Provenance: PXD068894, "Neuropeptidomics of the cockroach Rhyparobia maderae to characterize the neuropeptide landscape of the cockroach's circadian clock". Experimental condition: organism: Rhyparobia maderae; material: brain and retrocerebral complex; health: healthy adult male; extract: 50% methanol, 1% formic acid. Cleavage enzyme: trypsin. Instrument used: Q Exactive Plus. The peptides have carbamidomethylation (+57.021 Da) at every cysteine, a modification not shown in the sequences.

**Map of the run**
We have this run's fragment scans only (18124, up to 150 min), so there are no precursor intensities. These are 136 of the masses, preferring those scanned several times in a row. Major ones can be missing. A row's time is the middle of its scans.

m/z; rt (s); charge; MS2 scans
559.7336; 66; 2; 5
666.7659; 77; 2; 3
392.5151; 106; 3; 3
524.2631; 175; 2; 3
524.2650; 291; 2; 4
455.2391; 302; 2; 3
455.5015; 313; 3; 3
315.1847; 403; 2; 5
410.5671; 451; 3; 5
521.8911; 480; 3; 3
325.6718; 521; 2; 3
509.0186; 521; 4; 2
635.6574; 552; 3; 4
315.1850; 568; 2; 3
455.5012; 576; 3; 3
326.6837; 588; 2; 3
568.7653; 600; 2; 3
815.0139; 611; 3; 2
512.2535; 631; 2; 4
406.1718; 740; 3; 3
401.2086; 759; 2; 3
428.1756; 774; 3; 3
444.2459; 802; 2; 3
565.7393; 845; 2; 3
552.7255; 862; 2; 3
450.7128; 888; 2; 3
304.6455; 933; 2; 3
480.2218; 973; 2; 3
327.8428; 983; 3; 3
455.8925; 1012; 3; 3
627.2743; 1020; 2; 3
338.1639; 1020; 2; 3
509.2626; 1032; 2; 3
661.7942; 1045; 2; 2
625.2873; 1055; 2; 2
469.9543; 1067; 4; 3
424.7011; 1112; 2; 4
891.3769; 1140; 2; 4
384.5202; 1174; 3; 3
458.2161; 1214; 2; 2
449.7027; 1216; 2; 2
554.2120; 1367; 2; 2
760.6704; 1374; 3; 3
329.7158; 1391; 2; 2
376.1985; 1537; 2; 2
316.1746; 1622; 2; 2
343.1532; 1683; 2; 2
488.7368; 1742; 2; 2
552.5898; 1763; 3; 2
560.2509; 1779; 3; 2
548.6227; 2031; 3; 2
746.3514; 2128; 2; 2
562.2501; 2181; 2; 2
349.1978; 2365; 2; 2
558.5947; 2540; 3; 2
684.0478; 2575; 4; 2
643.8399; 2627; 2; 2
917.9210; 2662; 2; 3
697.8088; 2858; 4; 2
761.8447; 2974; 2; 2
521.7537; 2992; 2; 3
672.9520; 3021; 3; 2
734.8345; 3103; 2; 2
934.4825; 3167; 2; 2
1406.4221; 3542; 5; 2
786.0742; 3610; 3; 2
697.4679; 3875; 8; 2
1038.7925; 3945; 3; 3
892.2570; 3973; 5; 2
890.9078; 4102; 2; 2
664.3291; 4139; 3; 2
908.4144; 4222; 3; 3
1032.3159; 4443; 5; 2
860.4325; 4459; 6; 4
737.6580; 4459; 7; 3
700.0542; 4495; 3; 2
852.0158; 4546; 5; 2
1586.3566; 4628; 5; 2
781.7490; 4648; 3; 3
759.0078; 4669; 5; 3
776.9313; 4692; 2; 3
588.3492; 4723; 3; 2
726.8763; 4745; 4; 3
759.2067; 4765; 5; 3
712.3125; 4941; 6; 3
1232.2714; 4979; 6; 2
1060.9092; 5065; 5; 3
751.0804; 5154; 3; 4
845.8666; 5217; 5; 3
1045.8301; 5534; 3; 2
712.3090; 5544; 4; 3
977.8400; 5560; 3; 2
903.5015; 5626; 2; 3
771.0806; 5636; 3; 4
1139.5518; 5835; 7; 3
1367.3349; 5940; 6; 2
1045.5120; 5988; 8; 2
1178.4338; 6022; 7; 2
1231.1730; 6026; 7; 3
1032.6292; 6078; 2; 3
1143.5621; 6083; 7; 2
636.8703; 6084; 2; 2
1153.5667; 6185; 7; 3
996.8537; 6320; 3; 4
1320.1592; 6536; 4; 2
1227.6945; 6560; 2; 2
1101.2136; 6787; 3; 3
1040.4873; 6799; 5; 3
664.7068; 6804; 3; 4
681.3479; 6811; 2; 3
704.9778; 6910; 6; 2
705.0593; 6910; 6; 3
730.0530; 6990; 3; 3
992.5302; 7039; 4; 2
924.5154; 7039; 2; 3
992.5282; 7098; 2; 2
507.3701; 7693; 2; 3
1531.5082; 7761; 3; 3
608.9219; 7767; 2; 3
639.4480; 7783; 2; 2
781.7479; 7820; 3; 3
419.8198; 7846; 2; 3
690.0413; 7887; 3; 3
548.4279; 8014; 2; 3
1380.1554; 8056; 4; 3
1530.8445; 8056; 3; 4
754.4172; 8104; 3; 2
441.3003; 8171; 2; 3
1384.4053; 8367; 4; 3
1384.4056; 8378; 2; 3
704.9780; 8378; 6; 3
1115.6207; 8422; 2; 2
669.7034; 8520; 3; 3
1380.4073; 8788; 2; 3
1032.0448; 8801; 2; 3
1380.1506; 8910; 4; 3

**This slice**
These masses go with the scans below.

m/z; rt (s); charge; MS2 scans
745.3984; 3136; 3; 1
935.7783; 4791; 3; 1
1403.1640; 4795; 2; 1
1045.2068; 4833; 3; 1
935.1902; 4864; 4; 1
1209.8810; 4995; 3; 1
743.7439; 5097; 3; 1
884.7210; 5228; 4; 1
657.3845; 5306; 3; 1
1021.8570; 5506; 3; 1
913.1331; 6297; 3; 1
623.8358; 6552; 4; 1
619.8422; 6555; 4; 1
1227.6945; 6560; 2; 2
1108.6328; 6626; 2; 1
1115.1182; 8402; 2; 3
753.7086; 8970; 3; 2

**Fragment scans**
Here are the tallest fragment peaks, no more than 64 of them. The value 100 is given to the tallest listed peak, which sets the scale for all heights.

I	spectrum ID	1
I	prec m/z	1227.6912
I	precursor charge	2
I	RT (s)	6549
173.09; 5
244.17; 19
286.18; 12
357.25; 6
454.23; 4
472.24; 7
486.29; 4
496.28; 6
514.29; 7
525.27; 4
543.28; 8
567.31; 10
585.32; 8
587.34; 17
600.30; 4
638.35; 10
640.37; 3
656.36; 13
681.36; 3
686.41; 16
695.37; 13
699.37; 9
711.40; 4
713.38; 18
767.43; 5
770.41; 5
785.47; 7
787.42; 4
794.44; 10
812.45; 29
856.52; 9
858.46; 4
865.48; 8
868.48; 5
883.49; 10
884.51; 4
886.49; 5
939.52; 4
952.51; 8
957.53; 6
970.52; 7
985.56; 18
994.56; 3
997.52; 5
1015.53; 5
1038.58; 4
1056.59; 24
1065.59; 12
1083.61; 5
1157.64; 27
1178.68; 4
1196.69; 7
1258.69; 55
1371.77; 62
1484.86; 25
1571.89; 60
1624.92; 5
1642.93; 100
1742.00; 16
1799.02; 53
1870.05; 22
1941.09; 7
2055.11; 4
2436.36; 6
Assigned peaks: y_2 244.17, y_3 357.25, y_4 486.29, y_5 587.34, y_6 686.41, y_7 785.47, y_8 856.52, y_9 985.56, y_10 1056.59, y_11 1157.64, y_12 1258.69, y_13 1371.77, y_14 1484.86, y_15 1571.89, y_16 1642.93, y_17 1742.00, y_18 1799.02, y_19 1870.05, y_20 1941.09, b_2 173.09, b_3 286.18, b_5 514.29, b_6 585.32, b_7 656.36, b_8 713.38, b_9 812.45, b_10 883.49, b_11 970.52, b_12 1083.61, b_13 1196.69, y_10-H2O 1038.58, y_16-H2O 1624.92, b_5-H2O 496.28, b_6-H2O 567.31, b_7-H2O 638.35, b_8-H2O 695.37, b_9-H2O 794.44, b_10-H2O 865.48, b_11-H2O 952.51, b_12-H2O 1065.59, b_13-H2O 1178.68
First choice: TALLDAAGVASLLTTAEAVVTEIPK (99%)

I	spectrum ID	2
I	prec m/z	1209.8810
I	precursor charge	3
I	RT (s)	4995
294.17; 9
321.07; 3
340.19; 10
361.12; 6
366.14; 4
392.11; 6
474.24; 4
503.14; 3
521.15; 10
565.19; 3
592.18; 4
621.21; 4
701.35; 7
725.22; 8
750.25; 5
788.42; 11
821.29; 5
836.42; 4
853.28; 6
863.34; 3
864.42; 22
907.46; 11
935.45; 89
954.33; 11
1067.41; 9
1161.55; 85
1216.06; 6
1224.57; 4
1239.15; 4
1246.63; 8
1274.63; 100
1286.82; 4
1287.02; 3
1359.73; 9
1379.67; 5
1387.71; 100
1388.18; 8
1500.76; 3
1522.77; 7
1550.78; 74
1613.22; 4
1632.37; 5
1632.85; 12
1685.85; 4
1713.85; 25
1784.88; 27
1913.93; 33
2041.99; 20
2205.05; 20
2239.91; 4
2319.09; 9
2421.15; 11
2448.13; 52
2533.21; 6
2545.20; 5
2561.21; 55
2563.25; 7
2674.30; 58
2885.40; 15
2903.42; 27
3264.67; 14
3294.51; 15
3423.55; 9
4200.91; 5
Assigned peaks: y_5 565.19, y_6 725.22, y_7 853.28, y_8 954.33, y_9 1067.41, b_2 294.17, b_5 701.35, b_6 864.42, b_7 935.45, b_9 1161.55, b_10 1274.63, b_11 1387.71, b_12 1550.78, b_13 1713.85, b_14 1784.88, b_15 1913.93, b_16 2041.99, b_17 2205.05, b_18 2319.09, b_19 2448.13, b_19++ 1224.57, b_20 2561.21, b_21 2674.30, b_22++ 1388.18, b_23 2903.42, b_26 3294.51, b_27 3423.55, b_19-NH3++ 1216.06, b_22-NH3++ 1379.67, b_23-H2O 2885.40, a_6 836.42, a_7 907.46, a_10 1246.63, a_11 1359.73, a_13 1685.85, a_20 2533.21, CC internal 321.07, PEL internal 340.19, CAE internal 361.12, CCA internal 392.11, CCAE internal 521.15
First choice: RHPYFYAPELLYYAEQYNEILTQCCAEAD (99%)

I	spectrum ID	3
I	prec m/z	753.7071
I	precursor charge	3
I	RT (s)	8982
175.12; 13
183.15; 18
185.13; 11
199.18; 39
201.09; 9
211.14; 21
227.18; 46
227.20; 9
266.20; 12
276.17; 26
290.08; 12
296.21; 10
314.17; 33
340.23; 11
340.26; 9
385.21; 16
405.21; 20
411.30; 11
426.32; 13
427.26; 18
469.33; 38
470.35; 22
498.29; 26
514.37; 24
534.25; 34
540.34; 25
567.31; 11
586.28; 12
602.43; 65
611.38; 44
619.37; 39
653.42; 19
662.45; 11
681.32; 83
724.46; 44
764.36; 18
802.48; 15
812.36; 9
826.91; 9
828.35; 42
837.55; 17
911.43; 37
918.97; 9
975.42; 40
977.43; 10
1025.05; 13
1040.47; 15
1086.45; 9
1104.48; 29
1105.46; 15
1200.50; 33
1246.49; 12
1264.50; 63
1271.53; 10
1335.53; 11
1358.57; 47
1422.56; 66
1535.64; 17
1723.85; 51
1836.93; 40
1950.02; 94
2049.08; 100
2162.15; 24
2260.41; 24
Assigned peaks: y_1 175.12, y_2 276.17, y_3 405.21, y_4 534.25, y_5 681.32, y_6 828.35, y_7 975.42, y_8 1104.48, y_9 1264.50, y_10 1335.53, y_11 1422.56, y_12 1535.64, b_2 227.18, b_3 340.26, b_4 411.30, b_5 540.34, b_6 653.42, b_7 724.46, b_8 837.55, y_6-CH4SO 764.36, y_7-CH4SO 911.43, y_8-CH4SO 1040.47, y_8-H2O 1086.45, y_9-CH4SO 1200.50, y_9-H2O 1246.49, y_10-CH4SO 1271.53, y_11-CH4SO 1358.57, a_2 199.18, IAE internal 314.17, AELA internal 385.21, LIAE internal 427.26
First choice: LLIAELAISACEFM[Oxidation]FEETR (99%)

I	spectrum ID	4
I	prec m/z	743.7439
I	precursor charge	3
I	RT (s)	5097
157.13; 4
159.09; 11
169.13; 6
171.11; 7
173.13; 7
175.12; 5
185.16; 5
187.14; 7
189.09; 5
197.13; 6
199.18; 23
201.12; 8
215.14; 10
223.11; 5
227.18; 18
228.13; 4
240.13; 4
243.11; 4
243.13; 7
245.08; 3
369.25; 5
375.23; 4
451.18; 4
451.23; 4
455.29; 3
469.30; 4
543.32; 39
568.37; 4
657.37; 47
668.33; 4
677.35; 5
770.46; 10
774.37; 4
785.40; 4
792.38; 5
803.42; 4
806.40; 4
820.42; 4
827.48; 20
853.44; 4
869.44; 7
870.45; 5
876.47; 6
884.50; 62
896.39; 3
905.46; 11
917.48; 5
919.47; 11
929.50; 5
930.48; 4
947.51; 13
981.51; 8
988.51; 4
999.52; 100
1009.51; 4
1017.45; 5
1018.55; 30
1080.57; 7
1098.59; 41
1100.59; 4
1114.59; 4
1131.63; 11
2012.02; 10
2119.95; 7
Assigned peaks: y_1 175.12, y_3 375.23, y_5 543.32, y_6 657.37, y_7 770.46, y_8 827.48, y_9 884.50, y_10 999.52, y_11 1098.59, b_2 227.18, b_4 469.30, b_5 568.37, b_8 947.51, b_9 1018.55, b_10 1131.63, y_10-H2O 981.51, y_11-H2O 1080.57, b_8-H2O 929.50, a_2 199.18, GI internal 171.11, SL-CO internal 173.13, SL internal 201.12, LE-CO internal 215.14, IN internal 228.13, LE internal 243.13, SYEA internal 451.18, LLEV internal 455.29
First choice: LLLEVSYEAIVDGGINPASLR (99%)

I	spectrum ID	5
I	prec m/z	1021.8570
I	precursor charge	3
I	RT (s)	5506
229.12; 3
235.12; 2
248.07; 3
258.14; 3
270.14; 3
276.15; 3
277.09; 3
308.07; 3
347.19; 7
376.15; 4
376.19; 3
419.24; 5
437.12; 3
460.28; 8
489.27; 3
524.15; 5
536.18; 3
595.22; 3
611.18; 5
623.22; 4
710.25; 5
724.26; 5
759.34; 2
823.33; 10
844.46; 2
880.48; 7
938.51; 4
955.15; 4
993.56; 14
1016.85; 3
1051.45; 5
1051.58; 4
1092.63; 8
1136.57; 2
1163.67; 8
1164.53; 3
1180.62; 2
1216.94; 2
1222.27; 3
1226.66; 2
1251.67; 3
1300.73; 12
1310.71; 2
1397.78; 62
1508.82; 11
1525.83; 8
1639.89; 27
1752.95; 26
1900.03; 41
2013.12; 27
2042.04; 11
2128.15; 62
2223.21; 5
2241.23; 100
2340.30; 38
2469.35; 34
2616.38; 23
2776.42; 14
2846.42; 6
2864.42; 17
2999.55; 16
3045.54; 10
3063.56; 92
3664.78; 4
Assigned peaks: y_2 276.15, y_3 347.19, y_4 460.28, y_8 880.48, y_9 993.56, y_10 1092.63, y_11 1163.67, y_12 1300.73, y_13 1397.78, y_14 1525.83, y_15 1639.89, y_16 1752.95, y_17 1900.03, y_18 2013.12, y_19 2128.15, y_20 2241.23, y_21 2340.30, y_22 2469.35, y_23 2616.38, y_24 2776.42, y_25+++ 955.15, b_5 595.22, b_6 724.26, b_7 823.33, b_9 1051.45, b_10 1164.53, y_2-H2O 258.14, y_14-NH3 1508.82, y_20-H2O 2223.21, y_22-NH3++ 1226.66, y_25-NH3 2846.42, b_3-H2O 270.14, b_7-CH4SO 759.34, parent 3063.56, EV internal 229.12, PH internal 235.12, SC internal 248.07, M[Oxidation]E internal 277.09, CM[Oxidation] internal 308.07, M[Oxidation]EV internal 376.15, DLF internal 376.19, CM[Oxidation]E internal 437.12, LDLF internal 489.27, SCM[Oxidation]E internal 524.15, CM[Oxidation]EV internal 536.18
First choice: ISSCM[Oxidation]EVLDLFLNQPHAVLSSFVLAEK (99%)

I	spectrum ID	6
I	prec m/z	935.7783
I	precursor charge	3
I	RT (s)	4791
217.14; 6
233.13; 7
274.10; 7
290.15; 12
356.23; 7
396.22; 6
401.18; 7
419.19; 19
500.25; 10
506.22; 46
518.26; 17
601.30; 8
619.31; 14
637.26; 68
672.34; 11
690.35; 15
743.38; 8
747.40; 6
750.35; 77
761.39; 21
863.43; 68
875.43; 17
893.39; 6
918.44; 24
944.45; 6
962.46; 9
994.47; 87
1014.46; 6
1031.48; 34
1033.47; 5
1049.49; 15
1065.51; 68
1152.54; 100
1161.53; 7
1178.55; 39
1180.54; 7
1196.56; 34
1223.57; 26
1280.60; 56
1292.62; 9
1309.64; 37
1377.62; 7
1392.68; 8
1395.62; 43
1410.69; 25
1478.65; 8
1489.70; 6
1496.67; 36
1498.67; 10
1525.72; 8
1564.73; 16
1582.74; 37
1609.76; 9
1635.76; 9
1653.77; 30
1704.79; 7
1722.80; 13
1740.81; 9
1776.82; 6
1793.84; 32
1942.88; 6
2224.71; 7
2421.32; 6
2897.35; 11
Assigned peaks: y_2 290.15, y_4 506.22, y_5 637.26, y_6 750.35, y_7 863.43, y_8 994.47, y_9 1065.51, y_10 1152.54, y_11 1223.57, y_12 1280.60, y_13 1395.62, y_14 1496.67, y_15 1609.76, b_4 419.19, b_5 518.26, b_6 619.31, b_7 690.35, b_8 761.39, b_9 875.43, b_10 962.46, b_11 1049.49, b_12 1196.56, b_13 1309.64, b_14 1410.69, b_15 1525.72, b_16 1582.74, b_17 1653.77, b_18 1740.81, b_20 1942.88, y_13-H2O 1377.62, y_14-H2O 1478.65, y_19-NH3++ 1014.46, b_4-H2O 401.18, b_5-H2O 500.25, b_6-H2O 601.30, b_7-H2O 672.34, b_8-H2O 743.38, b_10-H2O 944.45, b_11-H2O 1031.48, b_12-H2O 1178.55, b_13-NH3 1292.62, b_14-H2O 1392.68, b_16-H2O 1564.73, b_17-H2O 1635.76, b_18-H2O 1722.80, b_19-H2O 1793.84, a_2 233.13, TDG internal 274.10
First choice: PYGTVTAANSSFLTDGASAMLIMSEDR (99%)

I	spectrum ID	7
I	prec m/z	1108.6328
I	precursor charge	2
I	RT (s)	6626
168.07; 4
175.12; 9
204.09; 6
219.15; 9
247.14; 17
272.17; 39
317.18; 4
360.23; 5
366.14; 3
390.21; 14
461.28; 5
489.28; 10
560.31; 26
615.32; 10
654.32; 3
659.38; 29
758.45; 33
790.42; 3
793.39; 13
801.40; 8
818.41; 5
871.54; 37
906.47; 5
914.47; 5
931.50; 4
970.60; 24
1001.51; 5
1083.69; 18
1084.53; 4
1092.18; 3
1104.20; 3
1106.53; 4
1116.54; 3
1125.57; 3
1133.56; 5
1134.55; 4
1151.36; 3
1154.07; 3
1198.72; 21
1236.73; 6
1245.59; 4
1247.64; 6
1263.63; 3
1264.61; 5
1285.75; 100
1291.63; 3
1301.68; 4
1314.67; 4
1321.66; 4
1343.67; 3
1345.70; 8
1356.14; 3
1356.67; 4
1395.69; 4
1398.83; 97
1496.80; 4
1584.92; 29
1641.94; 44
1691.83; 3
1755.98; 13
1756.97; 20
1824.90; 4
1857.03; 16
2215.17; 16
Assigned peaks: y_1 175.12, y_3 390.21, y_4 489.28, y_5 560.31, y_6 659.38, y_7 758.45, y_8 871.54, y_9 970.60, y_10 1083.69, y_11 1198.72, y_12 1285.75, y_13 1398.83, y_14 1584.92, y_15 1641.94, y_16 1755.98, y_17 1857.03, b_2 247.14, b_3 360.23, b_4 461.28, b_7 818.41, b_8 931.50, b_10 1133.56, b_6-NH3 615.32, b_7-NH3 801.40, b_8-NH3 914.47, b_9-NH3 1001.51, b_10-NH3 1116.54, a_2 219.15, a_7 790.42, y_16 isotope 1756.97
First choice: VFITNGWLSDLVIVVAVTNR (99%)

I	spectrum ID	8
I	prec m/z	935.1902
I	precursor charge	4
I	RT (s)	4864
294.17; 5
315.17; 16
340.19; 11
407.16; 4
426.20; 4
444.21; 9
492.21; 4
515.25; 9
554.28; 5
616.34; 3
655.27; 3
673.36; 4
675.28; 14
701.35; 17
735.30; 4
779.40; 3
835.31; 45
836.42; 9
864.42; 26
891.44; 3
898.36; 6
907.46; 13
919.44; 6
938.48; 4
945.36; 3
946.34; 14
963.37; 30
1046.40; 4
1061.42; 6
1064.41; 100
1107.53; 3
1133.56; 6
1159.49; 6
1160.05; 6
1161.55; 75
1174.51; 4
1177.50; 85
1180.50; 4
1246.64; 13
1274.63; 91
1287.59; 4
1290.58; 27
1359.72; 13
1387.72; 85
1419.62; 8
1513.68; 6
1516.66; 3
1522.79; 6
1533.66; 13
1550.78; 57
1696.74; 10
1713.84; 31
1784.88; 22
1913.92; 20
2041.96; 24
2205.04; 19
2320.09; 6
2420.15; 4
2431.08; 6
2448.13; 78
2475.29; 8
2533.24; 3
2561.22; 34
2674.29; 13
Compared with scan 2, the neutral mass is about 110.11 Da heavier. Shared peaks include that scan's b_12, b_13, b_14, b_15, b_17, b_19, b_20 and b_21. Shifted by that mass: scan 2's y_9 to 1177.50 (y_10 here).
Assigned peaks: y_3 315.17, y_4 444.21, y_5 515.25, y_6 675.28, y_7 835.31, y_8 963.37, y_9 1064.41, y_10 1177.50, y_11 1290.58, y_12 1419.62, y_13 1533.66, y_14 1696.74, b_2 294.17, b_4 554.28, b_5 701.35, b_6 864.42, b_9 1161.55, b_10 1274.63, b_11 1387.72, b_12 1550.78, b_13 1713.84, b_14 1784.88, b_15 1913.92, b_17 2205.04, b_18++ 1160.05, b_19 2448.13, b_20 2561.22, b_21 2674.29, y_4-H2O 426.20, y_8-H2O 945.36, y_8-NH3 946.34, y_9-H2O 1046.40, y_10-H2O 1159.49, b_19-NH3 2431.08, a_5 673.36, a_6 836.42, a_10 1246.64, a_11 1359.72, a_12 1522.79, PEL internal 340.19, YNE internal 407.16, YAEQ internal 492.21, PELLY internal 616.34, PELLYY internal 779.40
First choice: RHPYFYAPELLYYAEQYNEILTQCCAEAD[Dehydrated]K (85%)

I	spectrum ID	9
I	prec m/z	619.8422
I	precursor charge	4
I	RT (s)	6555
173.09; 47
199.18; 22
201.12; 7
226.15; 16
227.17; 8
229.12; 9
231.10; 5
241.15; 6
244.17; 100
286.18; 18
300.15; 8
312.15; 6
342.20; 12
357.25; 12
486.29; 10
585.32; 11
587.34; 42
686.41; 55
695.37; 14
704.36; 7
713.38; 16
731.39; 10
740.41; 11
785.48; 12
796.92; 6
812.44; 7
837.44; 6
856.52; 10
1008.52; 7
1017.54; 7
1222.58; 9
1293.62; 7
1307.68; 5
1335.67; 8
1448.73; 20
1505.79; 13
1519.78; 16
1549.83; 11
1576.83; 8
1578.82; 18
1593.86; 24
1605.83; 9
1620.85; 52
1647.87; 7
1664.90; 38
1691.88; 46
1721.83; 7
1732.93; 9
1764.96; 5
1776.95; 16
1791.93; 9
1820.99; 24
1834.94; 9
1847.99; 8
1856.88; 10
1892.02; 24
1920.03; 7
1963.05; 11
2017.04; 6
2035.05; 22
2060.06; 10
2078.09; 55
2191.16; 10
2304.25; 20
Against scan 1, this peptide measures about 21.97 Da heavier. Shared peaks include that scan's b_9, y_2, y_3, y_4, y_5, y_6, y_7 and y_8. Moved by the same mass: that scan's y_15 to 1593.86, y_16 to 1664.90, y_18 to 1820.99, y_19 to 1892.02, y_20 to 1963.05.
Assigned peaks: y_2 244.17, y_3 357.25, y_4 486.29, y_5 587.34, y_6 686.41, y_7 785.48, y_8 856.52, y_15 1593.86, y_16 1664.90, y_18 1820.99, y_19 1892.02, y_20 1963.05, y_21 2078.09, y_22 2191.16, y_23 2304.25, b_2 173.09, b_3 286.18, b_6 585.32, b_8 713.38, b_9 812.44, b_17 1620.85, b_18 1691.88, y_2-H2O 226.15, y_15-NH3 1576.83, y_16-NH3 1647.87, y_21-H2O 2060.06, b_8-H2O 695.37, LL-CO internal 199.18, SL internal 201.12, LL internal 227.17, LD internal 229.12, TE internal 231.10, LDA internal 300.15, LLD internal 342.20
First choice: TALLDAAGVASLLTTAEAVVTEIPK with a sodium ion in place of a proton (+21.982 Da); the site is not settled (90%)

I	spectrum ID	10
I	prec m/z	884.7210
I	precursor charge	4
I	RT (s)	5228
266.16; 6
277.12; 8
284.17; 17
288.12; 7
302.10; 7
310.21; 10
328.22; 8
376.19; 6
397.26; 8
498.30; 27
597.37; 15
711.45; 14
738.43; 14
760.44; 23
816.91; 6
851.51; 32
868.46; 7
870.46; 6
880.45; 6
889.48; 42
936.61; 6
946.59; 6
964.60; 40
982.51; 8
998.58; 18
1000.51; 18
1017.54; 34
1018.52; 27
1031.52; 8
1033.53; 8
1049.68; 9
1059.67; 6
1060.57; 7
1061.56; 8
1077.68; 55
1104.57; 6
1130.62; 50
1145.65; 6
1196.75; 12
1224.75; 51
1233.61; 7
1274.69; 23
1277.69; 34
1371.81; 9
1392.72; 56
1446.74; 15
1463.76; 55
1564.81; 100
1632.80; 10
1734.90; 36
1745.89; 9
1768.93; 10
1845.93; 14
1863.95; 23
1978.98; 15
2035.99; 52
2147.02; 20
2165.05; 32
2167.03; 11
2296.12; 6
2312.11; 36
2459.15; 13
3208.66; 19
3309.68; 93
Assigned peaks: y_2 284.17, y_3 397.26, y_4 498.30, y_5 597.37, y_6 760.44, y_7 889.48, y_8 1017.54, y_9 1130.62, y_10 1277.69, y_11 1392.72, y_12 1463.76, y_13 1564.81, y_15 1734.90, y_16 1863.95, y_17 1978.98, y_18 2035.99, y_19 2165.05, y_20 2312.11, y_28 3208.66, y_29 3309.68, b_3 328.22, b_6 711.45, b_9 964.60, b_10 1077.68, b_11 1224.75, b_12 1371.81, y_2-H2O 266.16, y_8-NH3 1000.51, y_12-NH3 1446.74, y_16-H2O 1845.93, y_19-H2O 2147.02, b_3-H2O 310.21, b_9-H2O 946.59, b_10-H2O 1059.67, a_9 936.61, a_10 1049.68, a_11 1196.75, FE internal 277.12, TAD internal 288.12, EGD internal 302.10, DFL internal 376.19
First choice: LLTINRPGVLFFEGDEGLTADFLQEYVTLHK (99%)

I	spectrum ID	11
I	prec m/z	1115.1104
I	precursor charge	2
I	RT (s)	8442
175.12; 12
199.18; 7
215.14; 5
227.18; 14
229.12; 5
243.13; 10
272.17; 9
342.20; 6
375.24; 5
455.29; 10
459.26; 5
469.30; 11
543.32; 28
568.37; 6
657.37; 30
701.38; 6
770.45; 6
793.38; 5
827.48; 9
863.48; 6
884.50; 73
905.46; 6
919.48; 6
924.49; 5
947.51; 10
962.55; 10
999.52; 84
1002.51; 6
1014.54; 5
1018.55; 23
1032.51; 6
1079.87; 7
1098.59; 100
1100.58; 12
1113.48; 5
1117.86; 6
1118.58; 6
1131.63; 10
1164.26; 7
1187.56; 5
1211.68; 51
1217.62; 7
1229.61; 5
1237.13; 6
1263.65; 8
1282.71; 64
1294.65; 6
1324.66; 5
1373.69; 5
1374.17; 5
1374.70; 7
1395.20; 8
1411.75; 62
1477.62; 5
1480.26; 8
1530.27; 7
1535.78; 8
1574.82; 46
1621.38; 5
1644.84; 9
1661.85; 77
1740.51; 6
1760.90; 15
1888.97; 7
Same neutral mass as scan 4, in a different charge state, but 56 min later. Recurring here: scan 4's y_3, y_5, y_6, y_7, y_8, y_9, y_10 and y_11.
Assigned peaks: y_1 175.12, y_3 375.24, y_5 543.32, y_6 657.37, y_7 770.45, y_8 827.48, y_9 884.50, y_10 999.52, y_11 1098.59, y_12 1211.68, y_13 1282.71, y_14 1411.75, y_15 1574.82, y_16 1661.85, y_17 1760.90, b_2 227.18, b_4 469.30, b_5 568.37, b_8 947.51, b_9 1018.55, b_10 1131.63, a_2 199.18, LE-CO internal 215.14, EV internal 229.12, LE internal 243.13, LEV internal 342.20, LLEV internal 455.29
First choice: LLLEVSYEAIVDGGINPASLR (99%)

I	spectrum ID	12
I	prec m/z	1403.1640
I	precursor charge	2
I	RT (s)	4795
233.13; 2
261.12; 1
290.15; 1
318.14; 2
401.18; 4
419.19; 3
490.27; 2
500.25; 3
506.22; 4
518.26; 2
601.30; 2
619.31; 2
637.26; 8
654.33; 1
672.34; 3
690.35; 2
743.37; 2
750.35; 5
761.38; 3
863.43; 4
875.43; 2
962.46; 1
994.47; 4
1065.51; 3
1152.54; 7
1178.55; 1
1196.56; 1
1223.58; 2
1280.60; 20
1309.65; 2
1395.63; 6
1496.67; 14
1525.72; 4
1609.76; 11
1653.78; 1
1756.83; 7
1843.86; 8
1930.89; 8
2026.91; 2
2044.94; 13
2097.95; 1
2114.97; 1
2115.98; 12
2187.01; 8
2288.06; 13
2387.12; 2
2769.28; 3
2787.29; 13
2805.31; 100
The same neutral mass as scan 6, in a different charge state and at about the same time. The peaks in common include that scan's y_8, y_9, y_10, y_11, y_12, y_13, y_14 and y_15.
Assigned peaks: y_2 290.15, y_4 506.22, y_5 637.26, y_6 750.35, y_7 863.43, y_8 994.47, y_9 1065.51, y_10 1152.54, y_11 1223.58, y_12 1280.60, y_13 1395.63, y_14 1496.67, y_15 1609.76, y_16 1756.83, y_17 1843.86, y_18 1930.89, y_19 2044.94, y_20 2115.98, y_21 2187.01, y_22 2288.06, b_2 261.12, b_3 318.14, b_4 419.19, b_5 518.26, b_6 619.31, b_7 690.35, b_8 761.38, b_9 875.43, b_10 962.46, b_12 1196.56, b_13 1309.65, b_15 1525.72, b_17 1653.78, b_24 2387.12, y_19-H2O 2026.91, y_20-H2O 2097.95, b_4-H2O 401.18, b_5-H2O 500.25, b_6-H2O 601.30, b_7-H2O 672.34, b_8-H2O 743.37, b_12-H2O 1178.55, a_2 233.13, a_5 490.27, parent 2805.31
First choice: PYGTVTAANSSFLTDGASAMLIMSEDR (99%)

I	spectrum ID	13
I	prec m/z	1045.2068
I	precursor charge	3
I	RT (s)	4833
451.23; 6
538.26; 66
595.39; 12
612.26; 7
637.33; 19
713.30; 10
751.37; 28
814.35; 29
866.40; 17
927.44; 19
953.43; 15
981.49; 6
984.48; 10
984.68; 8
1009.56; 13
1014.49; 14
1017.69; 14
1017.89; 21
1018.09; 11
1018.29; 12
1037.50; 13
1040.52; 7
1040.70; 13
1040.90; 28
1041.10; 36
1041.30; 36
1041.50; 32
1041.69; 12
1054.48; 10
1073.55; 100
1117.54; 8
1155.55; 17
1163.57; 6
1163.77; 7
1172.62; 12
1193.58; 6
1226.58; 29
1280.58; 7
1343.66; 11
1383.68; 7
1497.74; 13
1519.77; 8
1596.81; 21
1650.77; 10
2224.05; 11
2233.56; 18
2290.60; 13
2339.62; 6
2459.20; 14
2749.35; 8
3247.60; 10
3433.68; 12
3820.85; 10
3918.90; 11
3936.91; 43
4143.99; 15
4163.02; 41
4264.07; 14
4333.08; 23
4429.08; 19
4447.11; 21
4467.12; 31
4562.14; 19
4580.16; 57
Assigned peaks: y_5 595.39, y_9 1073.55, y_10 1172.62, y_13 1519.77, y_21++ 1117.54, y_26 2749.35, b_14 1343.66, y_13-H2O++ 751.37, b_16-H2O 1497.74, b_17-H2O 1596.81
First choice: AVLTIDETGTEAAAATVFEAVPM[Oxidation]SM[Oxidation]PPILR (60%)
Looks chimeric with: LFCSGTVSSATFLESCGVADLITTCYGGR [z=3] - y_5 612.26, y_6 713.30, y_7 814.35, y_8 927.44, y_9 1040.52, y_10 1155.55, y_11 1226.58

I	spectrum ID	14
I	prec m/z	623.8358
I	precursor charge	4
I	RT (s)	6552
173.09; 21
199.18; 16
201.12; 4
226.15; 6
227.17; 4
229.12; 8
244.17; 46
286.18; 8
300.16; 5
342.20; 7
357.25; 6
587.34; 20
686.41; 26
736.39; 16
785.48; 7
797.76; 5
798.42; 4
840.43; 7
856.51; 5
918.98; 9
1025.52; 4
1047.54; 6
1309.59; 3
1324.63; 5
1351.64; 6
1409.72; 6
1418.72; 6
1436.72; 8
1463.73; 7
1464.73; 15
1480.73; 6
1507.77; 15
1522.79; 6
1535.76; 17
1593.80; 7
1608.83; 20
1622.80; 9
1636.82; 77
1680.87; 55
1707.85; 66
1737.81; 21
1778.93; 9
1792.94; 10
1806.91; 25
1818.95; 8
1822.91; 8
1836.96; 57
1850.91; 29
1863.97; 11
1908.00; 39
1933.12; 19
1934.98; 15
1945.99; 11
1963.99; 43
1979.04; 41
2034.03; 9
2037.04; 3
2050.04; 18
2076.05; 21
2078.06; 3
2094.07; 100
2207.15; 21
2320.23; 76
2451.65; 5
Assigned peaks: no assignments
First choice: no peptide assigned

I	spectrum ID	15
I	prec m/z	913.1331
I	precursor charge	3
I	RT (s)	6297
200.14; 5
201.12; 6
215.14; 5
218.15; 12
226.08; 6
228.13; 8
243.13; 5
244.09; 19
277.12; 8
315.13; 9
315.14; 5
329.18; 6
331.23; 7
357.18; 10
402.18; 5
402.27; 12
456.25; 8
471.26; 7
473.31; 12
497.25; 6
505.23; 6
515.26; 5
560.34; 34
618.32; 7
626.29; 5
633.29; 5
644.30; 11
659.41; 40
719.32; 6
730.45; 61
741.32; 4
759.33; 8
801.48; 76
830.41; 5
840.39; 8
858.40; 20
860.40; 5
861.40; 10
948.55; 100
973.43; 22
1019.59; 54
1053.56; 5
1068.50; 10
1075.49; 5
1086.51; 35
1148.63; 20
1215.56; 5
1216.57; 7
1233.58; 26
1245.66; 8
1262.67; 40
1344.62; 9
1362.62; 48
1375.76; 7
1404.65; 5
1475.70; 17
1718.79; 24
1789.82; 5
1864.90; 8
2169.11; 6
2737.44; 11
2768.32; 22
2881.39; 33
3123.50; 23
Assigned peaks: y_2 218.15, y_3 331.23, y_4 402.27, y_5 473.31, y_6 560.34, y_7 659.41, y_8 730.45, y_9 801.48, y_10 948.55, y_11 1019.59, y_12 1148.63, y_13 1262.67, y_14 1375.76, b_3 315.14, b_4 402.18, b_5 515.26, b_6 644.30, b_7 759.33, b_8 858.40, b_9 973.43, b_10 1086.51, b_11 1233.58, b_12 1362.62, b_13 1475.70, b_15 1718.79, b_16 1789.82, y_2-H2O 200.14, y_2-NH3 201.12, y_13-NH3 1245.66, b_5-H2O 497.25, b_6-H2O 626.29, b_7-H2O 741.32, b_8-H2O 840.39, b_10-H2O 1068.50, b_11-H2O 1215.56, b_12-H2O 1344.62, a_8 830.41, LE-CO internal 215.14, NE-H2O internal 226.08, IN internal 228.13, LE internal 243.13, NE internal 244.09, FE internal 277.12, NEA internal 315.13, AAVS internal 329.18, EIN internal 357.18, DLFE internal 505.23, b_11-H2O isotope 1216.57
First choice: AGWSLEDVDLFEINEAFAAVSAAIAK (99%)

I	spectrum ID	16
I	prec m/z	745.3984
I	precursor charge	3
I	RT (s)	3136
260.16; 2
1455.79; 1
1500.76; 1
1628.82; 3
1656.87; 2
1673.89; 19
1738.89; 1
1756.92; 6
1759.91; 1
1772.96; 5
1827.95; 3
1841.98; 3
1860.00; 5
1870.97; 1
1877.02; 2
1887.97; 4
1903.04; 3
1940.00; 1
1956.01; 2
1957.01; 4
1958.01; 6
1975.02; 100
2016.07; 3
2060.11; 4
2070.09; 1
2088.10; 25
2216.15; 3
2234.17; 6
Assigned peaks: no assignments
First choice: no confident match

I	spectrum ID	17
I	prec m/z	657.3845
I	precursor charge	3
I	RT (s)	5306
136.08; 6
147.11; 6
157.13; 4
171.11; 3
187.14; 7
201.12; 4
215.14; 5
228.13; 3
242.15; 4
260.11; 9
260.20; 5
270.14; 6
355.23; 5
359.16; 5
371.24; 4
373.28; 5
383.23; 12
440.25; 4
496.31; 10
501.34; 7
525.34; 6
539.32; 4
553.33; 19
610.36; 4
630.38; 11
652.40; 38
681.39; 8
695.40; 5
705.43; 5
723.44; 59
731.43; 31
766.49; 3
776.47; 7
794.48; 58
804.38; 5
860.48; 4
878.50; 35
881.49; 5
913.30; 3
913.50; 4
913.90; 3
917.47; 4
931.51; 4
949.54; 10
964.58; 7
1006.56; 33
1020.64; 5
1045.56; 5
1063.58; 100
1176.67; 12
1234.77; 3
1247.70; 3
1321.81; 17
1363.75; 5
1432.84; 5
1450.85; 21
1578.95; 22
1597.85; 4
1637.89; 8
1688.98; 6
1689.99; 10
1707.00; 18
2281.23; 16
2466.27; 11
Assigned peaks: y_1 147.11, y_2 260.20, y_3 373.28, y_3++ 187.14, y_4 501.34, y_5 630.38, y_6 731.43, y_7 878.50, y_8 949.54, y_9 1006.56, y_10 1063.58, y_11 1176.67, y_12 1247.70, b_3 270.14, b_4 383.23, b_5 496.31, b_6 553.33, b_7 652.40, b_8 723.44, b_9 794.48, b_11 964.58, b_17 1597.85, y_10-H2O 1045.56, b_8-H2O 705.43, b_9-H2O 776.47, a_2 171.11, a_3 242.15, a_4 355.23, a_6 525.34, a_9 766.49, GVA internal 228.13, TEQ internal 359.16
First choice: PTALIGVAAIGGAFTEQILK (99%)

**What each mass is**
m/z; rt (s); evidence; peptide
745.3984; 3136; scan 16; no label
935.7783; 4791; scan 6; PYGTVTAANSSFLTDGASAMLIMSEDR
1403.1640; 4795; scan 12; PYGTVTAANSSFLTDGASAMLIMSEDR
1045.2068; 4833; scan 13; AVLTIDETGTEAAAATVFEAVPM[Oxidation]SM[Oxidation]PPILR (uncertain)
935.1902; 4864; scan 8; RHPYFYAPELLYYAEQYNEILTQCCAEAD[Dehydrated]K
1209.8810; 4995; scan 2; RHPYFYAPELLYYAEQYNEILTQCCAEAD
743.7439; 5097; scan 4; LLLEVSYEAIVDGGINPASLR
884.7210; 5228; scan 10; LLTINRPGVLFFEGDEGLTADFLQEYVTLHK
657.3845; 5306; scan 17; PTALIGVAAIGGAFTEQILK
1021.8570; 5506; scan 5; ISSCM[Oxidation]EVLDLFLNQPHAVLSSFVLAEK
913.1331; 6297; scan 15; AGWSLEDVDLFEINEAFAAVSAAIAK
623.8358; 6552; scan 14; no label
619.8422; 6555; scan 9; TALLDAAGVASLLTTAEAVVTEIPK with a sodium ion in place of a proton (+21.982 Da); the site is not settled
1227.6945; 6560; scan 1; TALLDAAGVASLLTTAEAVVTEIPK
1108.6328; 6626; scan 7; VFITNGWLSDLVIVVAVTNR
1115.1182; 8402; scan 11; LLLEVSYEAIVDGGINPASLR
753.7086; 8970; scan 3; LLIAELAISACEFM[Oxidation]FEETR